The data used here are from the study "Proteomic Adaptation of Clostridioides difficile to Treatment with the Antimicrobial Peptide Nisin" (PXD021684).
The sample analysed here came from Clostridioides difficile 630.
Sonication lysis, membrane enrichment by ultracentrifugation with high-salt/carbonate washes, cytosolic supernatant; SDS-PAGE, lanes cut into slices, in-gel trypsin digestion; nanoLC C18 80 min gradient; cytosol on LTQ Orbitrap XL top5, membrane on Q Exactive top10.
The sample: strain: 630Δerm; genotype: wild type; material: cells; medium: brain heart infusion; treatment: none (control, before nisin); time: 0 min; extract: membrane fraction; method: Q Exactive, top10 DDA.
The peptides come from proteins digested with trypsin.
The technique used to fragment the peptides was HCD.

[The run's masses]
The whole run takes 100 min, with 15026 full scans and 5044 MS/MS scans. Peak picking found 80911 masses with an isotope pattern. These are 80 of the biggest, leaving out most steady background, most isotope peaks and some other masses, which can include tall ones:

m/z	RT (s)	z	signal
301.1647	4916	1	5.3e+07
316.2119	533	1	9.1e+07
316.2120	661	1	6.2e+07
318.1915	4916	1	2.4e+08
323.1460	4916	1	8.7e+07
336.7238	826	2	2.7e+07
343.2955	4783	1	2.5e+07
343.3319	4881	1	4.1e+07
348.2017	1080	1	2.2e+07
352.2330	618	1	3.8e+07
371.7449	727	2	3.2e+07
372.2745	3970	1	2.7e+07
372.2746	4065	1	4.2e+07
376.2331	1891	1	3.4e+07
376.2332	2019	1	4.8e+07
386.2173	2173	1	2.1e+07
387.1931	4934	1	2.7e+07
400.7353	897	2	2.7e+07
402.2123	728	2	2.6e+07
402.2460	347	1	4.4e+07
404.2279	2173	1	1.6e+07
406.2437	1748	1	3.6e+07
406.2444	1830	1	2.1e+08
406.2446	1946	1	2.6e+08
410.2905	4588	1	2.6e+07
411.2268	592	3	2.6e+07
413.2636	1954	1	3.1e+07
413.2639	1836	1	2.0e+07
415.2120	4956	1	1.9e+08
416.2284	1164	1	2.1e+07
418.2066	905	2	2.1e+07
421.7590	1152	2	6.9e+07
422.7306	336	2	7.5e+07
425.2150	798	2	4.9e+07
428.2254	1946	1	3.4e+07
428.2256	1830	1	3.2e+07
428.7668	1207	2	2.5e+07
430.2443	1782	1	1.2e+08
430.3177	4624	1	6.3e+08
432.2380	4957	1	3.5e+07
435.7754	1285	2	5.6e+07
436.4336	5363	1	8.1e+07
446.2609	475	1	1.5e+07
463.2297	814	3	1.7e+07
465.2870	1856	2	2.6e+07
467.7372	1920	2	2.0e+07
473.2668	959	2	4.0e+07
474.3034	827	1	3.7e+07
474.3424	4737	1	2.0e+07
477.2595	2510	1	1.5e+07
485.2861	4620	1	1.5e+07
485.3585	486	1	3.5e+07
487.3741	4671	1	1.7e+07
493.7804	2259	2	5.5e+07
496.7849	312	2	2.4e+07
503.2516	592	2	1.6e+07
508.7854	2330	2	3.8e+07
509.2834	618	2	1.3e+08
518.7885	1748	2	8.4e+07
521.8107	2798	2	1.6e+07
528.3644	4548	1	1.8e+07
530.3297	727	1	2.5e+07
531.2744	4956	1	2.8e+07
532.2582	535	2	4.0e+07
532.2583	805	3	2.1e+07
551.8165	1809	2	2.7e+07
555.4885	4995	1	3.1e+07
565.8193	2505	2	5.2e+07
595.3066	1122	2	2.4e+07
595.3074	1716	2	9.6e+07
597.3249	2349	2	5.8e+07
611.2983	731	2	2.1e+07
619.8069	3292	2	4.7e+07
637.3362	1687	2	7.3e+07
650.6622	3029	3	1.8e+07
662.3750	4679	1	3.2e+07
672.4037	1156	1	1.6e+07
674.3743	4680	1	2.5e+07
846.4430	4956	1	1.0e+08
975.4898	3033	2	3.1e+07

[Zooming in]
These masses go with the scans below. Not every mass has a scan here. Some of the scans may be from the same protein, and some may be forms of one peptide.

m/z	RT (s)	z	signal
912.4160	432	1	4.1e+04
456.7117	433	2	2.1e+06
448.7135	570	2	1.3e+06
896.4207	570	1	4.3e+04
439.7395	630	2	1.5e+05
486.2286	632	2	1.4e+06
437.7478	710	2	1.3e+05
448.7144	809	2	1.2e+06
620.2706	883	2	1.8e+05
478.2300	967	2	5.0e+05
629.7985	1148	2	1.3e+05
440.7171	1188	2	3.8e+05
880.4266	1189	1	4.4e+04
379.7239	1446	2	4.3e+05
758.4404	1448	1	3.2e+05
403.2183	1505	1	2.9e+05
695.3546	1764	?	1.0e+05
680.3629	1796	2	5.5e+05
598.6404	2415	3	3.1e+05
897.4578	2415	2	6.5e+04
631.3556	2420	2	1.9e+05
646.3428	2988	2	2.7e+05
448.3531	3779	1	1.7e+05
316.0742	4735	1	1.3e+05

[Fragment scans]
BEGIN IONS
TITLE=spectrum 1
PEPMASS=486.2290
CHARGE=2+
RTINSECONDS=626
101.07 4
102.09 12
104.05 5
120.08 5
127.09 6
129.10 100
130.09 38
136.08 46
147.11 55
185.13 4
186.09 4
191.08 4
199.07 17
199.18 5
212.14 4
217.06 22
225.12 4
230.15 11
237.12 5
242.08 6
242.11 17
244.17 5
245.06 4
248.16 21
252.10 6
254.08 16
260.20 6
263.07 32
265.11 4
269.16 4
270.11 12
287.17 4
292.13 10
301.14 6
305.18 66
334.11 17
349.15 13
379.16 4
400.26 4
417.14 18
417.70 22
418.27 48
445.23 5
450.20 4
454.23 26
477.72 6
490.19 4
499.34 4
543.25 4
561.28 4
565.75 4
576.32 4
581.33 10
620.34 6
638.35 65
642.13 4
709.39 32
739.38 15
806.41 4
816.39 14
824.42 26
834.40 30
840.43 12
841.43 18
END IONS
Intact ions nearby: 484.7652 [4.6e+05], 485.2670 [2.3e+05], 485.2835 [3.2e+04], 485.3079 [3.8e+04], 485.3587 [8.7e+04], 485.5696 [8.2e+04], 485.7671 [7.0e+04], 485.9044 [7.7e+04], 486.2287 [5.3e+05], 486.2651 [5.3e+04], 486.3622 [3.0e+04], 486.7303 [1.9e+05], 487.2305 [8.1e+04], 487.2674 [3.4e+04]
Sequence: M[+15.9949]DAGYIGTK
Probability correct: 0.99
From: ABC-type transport system,nitrate/sulfonate/taurine extracellular solute-binding protein (CD630_23650, Q185N5)
Ions assigned: 104.05 imm(M) | 129.10 y1-18 | 130.09 y1-17 | 136.08 imm(Y) | 147.11 y1 | 199.07 b2-64 | 230.15 y2-18 | 245.06 b2-18 | 248.16 y2 | 263.07 b2 | 270.11 b3-64 | 287.17 y3-18 | 292.13 internal-AGY | 305.18 y3 | 334.11 b3 | 400.26 y4-18 | 418.27 y4 | 454.23 prec-64^2 | 477.72 prec-17^2 | 581.33 y5 | 620.34 y6-18 | 638.35 y6 | 709.39 y7 | 806.41 y8-18 | 824.42 y8

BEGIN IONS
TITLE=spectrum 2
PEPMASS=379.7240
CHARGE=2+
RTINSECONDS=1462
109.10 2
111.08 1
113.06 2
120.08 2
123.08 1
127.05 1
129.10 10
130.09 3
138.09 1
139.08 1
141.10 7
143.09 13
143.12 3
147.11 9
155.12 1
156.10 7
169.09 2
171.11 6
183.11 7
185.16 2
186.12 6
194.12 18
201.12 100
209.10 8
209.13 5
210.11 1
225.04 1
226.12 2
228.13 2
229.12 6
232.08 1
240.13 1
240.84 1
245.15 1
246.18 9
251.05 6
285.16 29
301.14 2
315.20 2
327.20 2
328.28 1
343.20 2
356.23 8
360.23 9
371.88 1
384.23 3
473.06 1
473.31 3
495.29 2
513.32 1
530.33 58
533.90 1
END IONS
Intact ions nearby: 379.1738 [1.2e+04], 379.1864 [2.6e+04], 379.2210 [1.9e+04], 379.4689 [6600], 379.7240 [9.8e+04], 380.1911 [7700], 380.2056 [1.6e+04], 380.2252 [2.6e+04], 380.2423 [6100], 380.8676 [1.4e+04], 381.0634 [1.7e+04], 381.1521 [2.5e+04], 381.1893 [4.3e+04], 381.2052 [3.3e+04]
Sequence: DLGLNVK
Probability correct: 0.80
From: ABC-type transport system,nitrate/sulfonate/taurine extracellular solute-binding protein (CD630_23650, Q185N5), if the peptide is right
Ions assigned: 129.10 y1-18 | 130.09 y1-17 | 143.12 internal-LG-28 | 147.11 y1 | 171.11 internal-LG | 201.12 a2 | 228.13 internal-LN | 229.12 b2 | 246.18 y2 | 285.16 internal-GLN | 327.20 internal-LNV | 343.20 y3-17 | 360.23 y3 | 384.23 internal-GLNV | 473.31 y4 | 530.33 y5

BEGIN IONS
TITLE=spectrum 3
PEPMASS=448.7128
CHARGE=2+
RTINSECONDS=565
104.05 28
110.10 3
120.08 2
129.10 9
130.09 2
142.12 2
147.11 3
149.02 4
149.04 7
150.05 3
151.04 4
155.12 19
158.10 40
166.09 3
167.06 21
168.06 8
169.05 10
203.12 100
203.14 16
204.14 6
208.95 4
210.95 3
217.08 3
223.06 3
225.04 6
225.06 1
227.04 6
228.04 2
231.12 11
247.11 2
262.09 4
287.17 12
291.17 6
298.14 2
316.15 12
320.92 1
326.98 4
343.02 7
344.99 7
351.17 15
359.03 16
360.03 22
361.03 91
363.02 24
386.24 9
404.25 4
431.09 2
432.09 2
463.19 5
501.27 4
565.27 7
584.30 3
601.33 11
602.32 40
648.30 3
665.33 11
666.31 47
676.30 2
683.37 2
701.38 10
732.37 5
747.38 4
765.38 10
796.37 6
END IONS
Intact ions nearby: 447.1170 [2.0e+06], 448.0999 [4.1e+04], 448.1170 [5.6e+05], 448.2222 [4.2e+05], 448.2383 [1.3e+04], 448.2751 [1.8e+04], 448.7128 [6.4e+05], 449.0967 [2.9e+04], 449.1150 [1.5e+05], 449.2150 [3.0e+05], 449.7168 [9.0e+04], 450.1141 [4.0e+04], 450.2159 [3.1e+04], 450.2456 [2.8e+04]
Sequence: MVTDVM[+15.9949]GK
Probability correct: 0.99
From: ATP synthase subunit a (atpA2, Q180X2)
Ions assigned: 104.05 imm(M) | 129.10 y1-18 | 130.09 y1-17 | 147.11 y1 | 203.12 a2 | 231.12 b2 | 287.17 y3-64 | 298.14 internal-VTD-18 | 316.15 internal-VTD | 351.17 y3 | 386.24 y4-64 | 463.19 internal-TDVM[+15.9949] | 501.27 y5-64 | 565.27 y5 | 602.32 y6-64 | 648.30 y6-18 | 666.31 y6 | 701.38 y7-64 | 747.38 y7-18 | 765.38 y7

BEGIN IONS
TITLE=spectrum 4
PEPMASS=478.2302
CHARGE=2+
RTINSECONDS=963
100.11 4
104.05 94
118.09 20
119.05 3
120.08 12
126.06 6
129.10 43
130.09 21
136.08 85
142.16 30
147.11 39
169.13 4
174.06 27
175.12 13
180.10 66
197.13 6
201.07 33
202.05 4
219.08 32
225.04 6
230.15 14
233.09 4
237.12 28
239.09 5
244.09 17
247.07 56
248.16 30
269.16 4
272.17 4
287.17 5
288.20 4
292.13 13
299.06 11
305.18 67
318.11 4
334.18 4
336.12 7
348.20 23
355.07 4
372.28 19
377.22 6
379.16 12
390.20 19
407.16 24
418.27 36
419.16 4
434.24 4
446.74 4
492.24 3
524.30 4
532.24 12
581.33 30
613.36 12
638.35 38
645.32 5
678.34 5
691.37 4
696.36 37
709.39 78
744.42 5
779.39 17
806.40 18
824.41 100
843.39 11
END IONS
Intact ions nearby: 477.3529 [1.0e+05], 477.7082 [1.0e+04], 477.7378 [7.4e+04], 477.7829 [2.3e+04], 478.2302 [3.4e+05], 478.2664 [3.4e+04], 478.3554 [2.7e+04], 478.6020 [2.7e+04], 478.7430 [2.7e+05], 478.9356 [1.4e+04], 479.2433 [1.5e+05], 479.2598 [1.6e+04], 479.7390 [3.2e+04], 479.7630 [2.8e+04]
Relative to scan 1, this peptide measures about 16.00 Da lighter. Recurring here: that scan's y1, y2, y3, y4, y5, y6, y7 and y8. Shifted by that mass: scan 1's b2 to 247.07, b3 to 318.11.
Sequence: MDAGYIGTK
Probability correct: 0.99
From: ABC-type transport system,nitrate/sulfonate/taurine extracellular solute-binding protein (CD630_23650, Q185N5)
Ions assigned: 104.05 imm(M) | 129.10 y1-18 | 130.09 y1-17 | 136.08 imm(Y) | 147.11 y1 | 219.08 a2 | 230.15 y2-18 | 244.09 internal-DAG | 247.07 b2 | 248.16 y2 | 287.17 y3-18 | 292.13 internal-AGY | 305.18 y3 | 318.11 b3 | 334.18 internal-GYI | 407.16 internal-DAGY | 418.27 y4 | 581.33 y5 | 638.35 y6 | 709.39 y7 | 806.40 y8-18 | 824.41 y8

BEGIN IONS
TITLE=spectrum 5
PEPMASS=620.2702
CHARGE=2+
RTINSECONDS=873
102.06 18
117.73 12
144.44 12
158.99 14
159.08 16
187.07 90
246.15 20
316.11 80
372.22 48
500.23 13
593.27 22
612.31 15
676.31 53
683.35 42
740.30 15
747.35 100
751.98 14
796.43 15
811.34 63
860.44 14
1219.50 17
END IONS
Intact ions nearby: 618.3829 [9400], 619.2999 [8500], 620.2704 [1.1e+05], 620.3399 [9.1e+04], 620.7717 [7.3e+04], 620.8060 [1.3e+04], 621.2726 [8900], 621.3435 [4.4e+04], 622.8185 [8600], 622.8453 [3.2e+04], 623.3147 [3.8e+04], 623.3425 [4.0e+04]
Sequence: ADELAM[+15.9949]AM[+15.9949]EAR
Probability correct: 0.99
From: Energy-coupling factor transporter transmembrane protein EcfT (cbiQ, Q18CJ3)
Ions assigned: 102.06 imm(E) | 159.08 a2 | 187.07 b2 | 246.15 y2 | 316.11 b3 | 500.23 b5 | 593.27 y5 | 676.31 y6-64 | 740.30 y6 | 747.35 y7-64 | 811.34 y7

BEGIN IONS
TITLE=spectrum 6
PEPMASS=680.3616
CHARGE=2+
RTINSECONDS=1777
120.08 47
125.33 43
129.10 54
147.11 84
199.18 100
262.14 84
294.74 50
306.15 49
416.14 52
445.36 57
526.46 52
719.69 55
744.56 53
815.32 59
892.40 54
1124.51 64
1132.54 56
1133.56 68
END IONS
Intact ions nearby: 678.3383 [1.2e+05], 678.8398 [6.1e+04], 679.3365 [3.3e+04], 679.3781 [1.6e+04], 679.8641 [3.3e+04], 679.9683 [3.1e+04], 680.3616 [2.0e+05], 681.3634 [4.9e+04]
Sequence: unassigned

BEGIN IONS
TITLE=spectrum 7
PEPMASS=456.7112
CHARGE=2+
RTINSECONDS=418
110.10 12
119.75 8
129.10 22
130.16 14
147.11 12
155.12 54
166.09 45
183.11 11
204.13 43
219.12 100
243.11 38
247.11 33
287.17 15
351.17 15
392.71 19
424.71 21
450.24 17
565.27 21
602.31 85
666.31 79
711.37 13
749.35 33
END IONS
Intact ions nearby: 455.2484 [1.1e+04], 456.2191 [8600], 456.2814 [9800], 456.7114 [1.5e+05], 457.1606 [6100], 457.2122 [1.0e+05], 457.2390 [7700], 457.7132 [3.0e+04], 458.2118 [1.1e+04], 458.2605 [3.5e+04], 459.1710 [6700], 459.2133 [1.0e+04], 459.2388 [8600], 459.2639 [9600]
Relative to scan 3, the neutral mass is about 16.00 Da heavier. Recurring here: that scan's y1, y3, y5 and y6. Moved by the same mass: that scan's b2 to 247.11.
Sequence: M[+15.9949]VTDVM[+15.9949]GK
Probability correct: 0.99
From: ATP synthase subunit a (atpA2, Q180X2)
Ions assigned: 129.10 y1-18 | 147.11 y1 | 183.11 b2-64 | 204.13 y2 | 219.12 a2 | 247.11 b2 | 287.17 y3-64 | 351.17 y3 | 424.71 prec-64^2 | 450.24 y4 | 565.27 y5 | 602.31 y6-64 | 666.31 y6

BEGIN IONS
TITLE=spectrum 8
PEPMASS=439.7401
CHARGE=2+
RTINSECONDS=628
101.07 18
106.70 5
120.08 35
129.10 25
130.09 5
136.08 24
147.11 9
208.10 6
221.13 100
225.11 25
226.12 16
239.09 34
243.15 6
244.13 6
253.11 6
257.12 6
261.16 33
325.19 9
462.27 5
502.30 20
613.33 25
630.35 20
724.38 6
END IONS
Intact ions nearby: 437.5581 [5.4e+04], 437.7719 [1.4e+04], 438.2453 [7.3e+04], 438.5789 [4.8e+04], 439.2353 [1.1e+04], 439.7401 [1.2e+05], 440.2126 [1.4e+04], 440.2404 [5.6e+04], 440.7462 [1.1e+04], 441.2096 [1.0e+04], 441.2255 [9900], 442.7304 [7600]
Sequence: TFQGAINK
Probability correct: 0.90
From: Pyruvate carboxylase (pycA, Q18CA4)
Ions assigned: 101.07 imm(Q) | 120.08 imm(F) | 129.10 y1-18 | 130.09 y1-17 | 147.11 y1 | 221.13 a2 | 243.15 y2-18 | 244.13 y2-17 | 257.12 internal-QGA | 261.16 y2 | 502.30 y5 | 613.33 y6-17 | 630.35 y6

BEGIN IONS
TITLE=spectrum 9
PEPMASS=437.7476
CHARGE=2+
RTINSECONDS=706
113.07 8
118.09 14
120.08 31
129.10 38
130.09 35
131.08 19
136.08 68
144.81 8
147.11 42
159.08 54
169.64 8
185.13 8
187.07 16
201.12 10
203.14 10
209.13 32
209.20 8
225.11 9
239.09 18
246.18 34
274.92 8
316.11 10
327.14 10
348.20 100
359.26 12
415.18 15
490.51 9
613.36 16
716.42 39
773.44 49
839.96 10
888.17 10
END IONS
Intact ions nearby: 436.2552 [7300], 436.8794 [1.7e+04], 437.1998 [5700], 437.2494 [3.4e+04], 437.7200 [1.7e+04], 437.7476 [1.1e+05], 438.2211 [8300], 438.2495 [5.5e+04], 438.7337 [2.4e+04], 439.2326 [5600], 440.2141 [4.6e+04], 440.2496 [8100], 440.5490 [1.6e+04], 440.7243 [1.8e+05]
Sequence: TGEEVIVK
Probability correct: 0.98
From: Ubiquinone biosynthesis protein (CD630_27470, Q183I3)
Ions assigned: 129.10 y1-18 | 130.09 y1-17 | 131.08 a2 | 147.11 y1 | 159.08 b2 | 246.18 y2 | 316.11 internal-GEE | 359.26 y3 | 415.18 internal-GEEV | 716.42 y6 | 773.44 y7

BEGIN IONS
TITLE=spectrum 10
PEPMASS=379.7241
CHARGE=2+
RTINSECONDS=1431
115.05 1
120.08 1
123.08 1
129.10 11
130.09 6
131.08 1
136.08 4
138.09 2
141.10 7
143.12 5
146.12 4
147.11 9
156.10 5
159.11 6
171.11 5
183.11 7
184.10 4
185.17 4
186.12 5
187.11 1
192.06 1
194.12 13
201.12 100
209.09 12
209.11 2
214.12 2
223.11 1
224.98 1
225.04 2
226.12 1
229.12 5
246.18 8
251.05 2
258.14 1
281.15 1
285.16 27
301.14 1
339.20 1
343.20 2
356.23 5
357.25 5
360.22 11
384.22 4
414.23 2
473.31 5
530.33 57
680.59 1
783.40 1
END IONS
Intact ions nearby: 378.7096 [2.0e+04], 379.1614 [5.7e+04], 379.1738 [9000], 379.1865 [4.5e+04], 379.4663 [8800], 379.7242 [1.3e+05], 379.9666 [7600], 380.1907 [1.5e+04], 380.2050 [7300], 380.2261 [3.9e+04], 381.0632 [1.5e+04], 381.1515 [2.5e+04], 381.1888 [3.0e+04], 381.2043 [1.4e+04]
Sequence: DLGLNVK
Probability correct: 0.85
From: ABC-type transport system,nitrate/sulfonate/taurine extracellular solute-binding protein (CD630_23650, Q185N5)
Ions assigned: 129.10 y1-18 | 130.09 y1-17 | 143.12 internal-LG-28 | 147.11 y1 | 171.11 internal-LG | 186.12 internal-NV-28 | 201.12 a2 | 214.12 internal-NV | 229.12 b2 | 246.18 y2 | 258.14 a3 | 285.16 internal-GLN | 343.20 y3-17 | 360.22 y3 | 384.22 internal-GLNV | 473.31 y4 | 530.33 y5

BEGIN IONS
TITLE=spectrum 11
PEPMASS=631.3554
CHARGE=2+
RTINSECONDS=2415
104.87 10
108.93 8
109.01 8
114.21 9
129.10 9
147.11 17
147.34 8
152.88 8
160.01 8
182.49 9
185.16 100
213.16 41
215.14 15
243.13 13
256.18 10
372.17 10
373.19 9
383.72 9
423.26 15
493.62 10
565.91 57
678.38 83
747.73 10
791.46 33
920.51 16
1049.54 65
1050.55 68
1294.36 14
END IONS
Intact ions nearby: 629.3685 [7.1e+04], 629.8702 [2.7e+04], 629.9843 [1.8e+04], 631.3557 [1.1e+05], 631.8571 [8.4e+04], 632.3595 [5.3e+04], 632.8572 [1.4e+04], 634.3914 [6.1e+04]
Sequence: VLEELGPTYIK
Probability correct: 0.99
From: Ubiquinone biosynthesis protein (CD630_27470, Q183I3)
Ions assigned: 129.10 y1-18 | 147.11 y1 | 185.16 a2 | 213.16 b2 | 215.14 internal-LE-28 | 243.13 internal-LE | 423.26 y3 | 678.38 y6 | 791.46 y7 | 920.51 y8 | 1049.54 y9 | 1050.55 y9 13C

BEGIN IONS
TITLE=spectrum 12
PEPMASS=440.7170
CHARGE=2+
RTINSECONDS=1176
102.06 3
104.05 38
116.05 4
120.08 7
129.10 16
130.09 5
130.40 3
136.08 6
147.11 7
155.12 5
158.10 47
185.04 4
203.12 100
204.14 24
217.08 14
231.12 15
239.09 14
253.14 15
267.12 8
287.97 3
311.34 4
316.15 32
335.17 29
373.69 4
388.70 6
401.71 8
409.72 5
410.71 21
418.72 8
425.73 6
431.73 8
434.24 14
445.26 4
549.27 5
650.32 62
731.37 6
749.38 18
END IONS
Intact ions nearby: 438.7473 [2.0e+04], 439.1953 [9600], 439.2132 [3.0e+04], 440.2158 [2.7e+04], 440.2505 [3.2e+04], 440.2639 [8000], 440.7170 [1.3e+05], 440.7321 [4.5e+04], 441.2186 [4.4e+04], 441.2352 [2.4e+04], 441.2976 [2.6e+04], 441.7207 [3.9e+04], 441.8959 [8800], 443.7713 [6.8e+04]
Relative to scan 3, this peptide measures about 15.99 Da lighter. The peaks in common include that scan's b2 and y1. Shifted by that mass: that scan's y3 to 335.17, y5 to 549.27, y6 to 650.32, y7 to 749.38.
Sequence: MVTDVMGK
Probability correct: 0.99
From: ATP synthase subunit a (atpA2, Q180X2)
Ions assigned: 104.05 imm(M) | 129.10 y1-18 | 130.09 y1-17 | 147.11 y1 | 203.12 a2 | 204.14 y2 | 217.08 internal-TD | 231.12 b2 | 316.15 internal-VTD | 335.17 y3 | 434.24 y4 | 549.27 y5 | 650.32 y6 | 731.37 y7-18 | 749.38 y7

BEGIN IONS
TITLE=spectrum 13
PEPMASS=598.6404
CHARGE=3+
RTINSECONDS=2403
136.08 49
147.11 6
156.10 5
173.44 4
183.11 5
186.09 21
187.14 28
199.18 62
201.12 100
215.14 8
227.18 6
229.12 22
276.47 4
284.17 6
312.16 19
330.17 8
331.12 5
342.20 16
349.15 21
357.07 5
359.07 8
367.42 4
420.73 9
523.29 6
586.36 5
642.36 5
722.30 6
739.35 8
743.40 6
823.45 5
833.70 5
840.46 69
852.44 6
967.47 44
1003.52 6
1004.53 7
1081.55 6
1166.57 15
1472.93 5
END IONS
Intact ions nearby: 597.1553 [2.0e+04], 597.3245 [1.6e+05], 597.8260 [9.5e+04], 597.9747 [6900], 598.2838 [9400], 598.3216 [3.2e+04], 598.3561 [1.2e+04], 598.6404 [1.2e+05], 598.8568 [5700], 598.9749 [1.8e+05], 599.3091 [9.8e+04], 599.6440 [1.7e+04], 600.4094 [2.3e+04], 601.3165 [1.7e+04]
Sequence: DITIGQYYPTSSAIHK
Probability correct: 0.99
From: Energy-coupling factor transporter transmembrane protein EcfT (cbiQ, Q18CJ3)
Ions assigned: 136.08 imm(Y) | 147.11 y1 | 186.09 internal-GQ | 187.14 internal-IT-28 | 201.12 a2 | 215.14 internal-IT | 229.12 b2 | 284.17 y2 | 312.16 b3-18 | 330.17 b3 | 349.15 internal-GQY | 420.73 y8^2 | 642.36 y6 | 743.40 y7 | 840.46 y8 | 1003.52 y9 | 1166.57 y10

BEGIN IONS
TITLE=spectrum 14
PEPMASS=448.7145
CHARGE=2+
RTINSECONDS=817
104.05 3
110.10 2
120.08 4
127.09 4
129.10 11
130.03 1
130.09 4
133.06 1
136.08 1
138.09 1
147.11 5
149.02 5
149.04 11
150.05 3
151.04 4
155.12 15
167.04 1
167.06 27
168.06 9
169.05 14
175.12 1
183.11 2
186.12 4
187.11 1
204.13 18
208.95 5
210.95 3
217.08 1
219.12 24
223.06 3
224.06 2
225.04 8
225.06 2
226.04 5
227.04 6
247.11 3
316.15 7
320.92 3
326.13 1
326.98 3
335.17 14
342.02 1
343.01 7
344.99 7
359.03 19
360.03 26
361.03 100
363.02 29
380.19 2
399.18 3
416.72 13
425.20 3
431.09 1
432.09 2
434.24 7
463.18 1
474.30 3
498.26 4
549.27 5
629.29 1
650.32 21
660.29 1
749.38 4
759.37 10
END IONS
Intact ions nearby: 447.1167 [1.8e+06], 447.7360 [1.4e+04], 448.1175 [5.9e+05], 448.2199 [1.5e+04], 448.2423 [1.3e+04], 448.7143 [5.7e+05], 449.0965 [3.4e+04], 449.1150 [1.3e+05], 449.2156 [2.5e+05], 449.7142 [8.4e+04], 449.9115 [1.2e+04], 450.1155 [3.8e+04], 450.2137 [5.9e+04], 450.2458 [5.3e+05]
Against scan 7, the neutral mass is about 15.99 Da lighter. The peaks in common include scan 7's b2, y1 and y2. Moved by the same mass: scan 7's y3 to 335.17, y4 to 434.24, y5 to 549.27, y6 to 650.32.
Sequence: M[+15.9949]VTDVMGK
Probability correct: 0.99
From: ATP synthase subunit a (atpA2, Q180X2)
Ions assigned: 104.05 imm(M) | 129.10 y1-18 | 130.09 y1-17 | 147.11 y1 | 183.11 b2-64 | 186.12 y2-18 | 187.11 y2-17 | 204.13 y2 | 219.12 a2 | 247.11 b2 | 316.15 internal-VTD | 335.17 y3 | 399.18 b4-64 | 416.72 prec-64^2 | 434.24 y4 | 463.18 b4 | 498.26 b5-64 | 549.27 y5 | 629.29 b6-64 | 650.32 y6 | 749.38 y7

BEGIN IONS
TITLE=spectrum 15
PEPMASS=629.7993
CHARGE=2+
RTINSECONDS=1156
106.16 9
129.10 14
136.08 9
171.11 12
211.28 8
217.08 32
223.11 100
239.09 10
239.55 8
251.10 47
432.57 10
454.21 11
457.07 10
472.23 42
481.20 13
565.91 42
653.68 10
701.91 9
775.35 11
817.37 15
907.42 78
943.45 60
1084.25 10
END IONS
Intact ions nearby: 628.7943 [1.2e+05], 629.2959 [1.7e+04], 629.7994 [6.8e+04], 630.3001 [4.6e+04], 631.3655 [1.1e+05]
Sequence: TDVPAGDDALER
Probability correct: 0.75
From: (R)-2-hydroxyisocaproyl-CoA dehydratase beta subunit (hadC, Q5U923), if the peptide is right
Ions assigned: 217.08 b2 | 472.23 y9^2 | 775.35 y7 | 943.45 y9

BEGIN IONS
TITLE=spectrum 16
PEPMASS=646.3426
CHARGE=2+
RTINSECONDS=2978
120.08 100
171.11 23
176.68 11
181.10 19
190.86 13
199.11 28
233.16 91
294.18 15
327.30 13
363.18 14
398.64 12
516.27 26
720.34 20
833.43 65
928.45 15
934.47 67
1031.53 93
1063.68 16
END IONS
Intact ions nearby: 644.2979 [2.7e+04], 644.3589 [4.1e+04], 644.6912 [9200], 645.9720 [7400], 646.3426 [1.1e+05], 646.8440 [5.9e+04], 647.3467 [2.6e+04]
Sequence: FIPTLLDETDK
Probability correct: 0.99
From: Energy-coupling factor transporter transmembrane protein EcfT (cbiQ, Q18CJ3)
Ions assigned: 120.08 imm(F) | 171.11 internal-PT-28 | 181.10 internal-PT-18 | 199.11 internal-PT | 233.16 a2 | 363.18 y3 | 516.27 y9^2 | 720.34 y6 | 833.43 y7 | 934.47 y8 | 1031.53 y9

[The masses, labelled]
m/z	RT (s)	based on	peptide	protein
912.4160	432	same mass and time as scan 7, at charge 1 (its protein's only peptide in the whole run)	M[+15.9949]VTDVM[+15.9949]GK	atpA2 (rests on one peptide)
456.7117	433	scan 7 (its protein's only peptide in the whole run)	M[+15.9949]VTDVM[+15.9949]GK	atpA2 (rests on one peptide)
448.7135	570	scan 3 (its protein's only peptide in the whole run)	MVTDVM[+15.9949]GK	atpA2 (rests on one peptide)
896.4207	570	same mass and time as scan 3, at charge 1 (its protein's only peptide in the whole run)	MVTDVM[+15.9949]GK	atpA2 (rests on one peptide)
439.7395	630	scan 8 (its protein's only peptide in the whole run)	TFQGAINK	pycA (rests on one peptide)
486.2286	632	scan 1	M[+15.9949]DAGYIGTK	ABC-type transport system,nitrate/sulfonate/taurine extracellular solute-binding protein (Q185N5)
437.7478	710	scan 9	TGEEVIVK	Ubiquinone biosynthesis protein (Q183I3)
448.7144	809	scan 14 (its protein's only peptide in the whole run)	M[+15.9949]VTDVMGK	atpA2 (rests on one peptide)
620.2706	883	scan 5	ADELAM[+15.9949]AM[+15.9949]EAR	cbiQ
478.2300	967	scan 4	MDAGYIGTK	ABC-type transport system,nitrate/sulfonate/taurine extracellular solute-binding protein (Q185N5)
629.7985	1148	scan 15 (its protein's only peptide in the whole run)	TDVPAGDDALER (uncertain)	hadC, if the peptide is right (rests on one peptide)
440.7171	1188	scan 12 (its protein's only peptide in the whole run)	MVTDVMGK	atpA2 (rests on one peptide)
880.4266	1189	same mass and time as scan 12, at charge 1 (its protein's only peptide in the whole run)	MVTDVMGK	atpA2 (rests on one peptide)
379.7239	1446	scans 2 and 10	DLGLNVK	ABC-type transport system,nitrate/sulfonate/taurine extracellular solute-binding protein (Q185N5)
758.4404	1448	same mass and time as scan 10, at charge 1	DLGLNVK	ABC-type transport system,nitrate/sulfonate/taurine extracellular solute-binding protein (Q185N5)
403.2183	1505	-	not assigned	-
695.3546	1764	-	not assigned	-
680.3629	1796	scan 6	not assigned	-
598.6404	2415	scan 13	DITIGQYYPTSSAIHK	cbiQ
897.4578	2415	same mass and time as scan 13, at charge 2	DITIGQYYPTSSAIHK	cbiQ
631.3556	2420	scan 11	VLEELGPTYIK	Ubiquinone biosynthesis protein (Q183I3)
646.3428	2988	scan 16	FIPTLLDETDK	cbiQ
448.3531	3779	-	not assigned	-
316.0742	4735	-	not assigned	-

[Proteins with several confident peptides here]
- Scans 1, 4 and 10: 2 peptides of ABC-type transport system,nitrate/sulfonate/taurine extracellular solute-binding protein (CD630_23650, Q185N5). These scans cover residues 67-73 and 89-97 of its 363 residues. Scan 2 may belong here too.
- Scans 5, 13 and 16: 3 peptides of Energy-coupling factor transporter transmembrane protein EcfT (cbiQ, Q18CJ3). These scans cover residues 4-19, 166-176 and 215-225 of its 267 residues.
- Scans 9 and 11: 2 peptides of Ubiquinone biosynthesis protein (CD630_27470, Q183I3). These scans cover residues 60-70 and 144-151 of its 554 residues.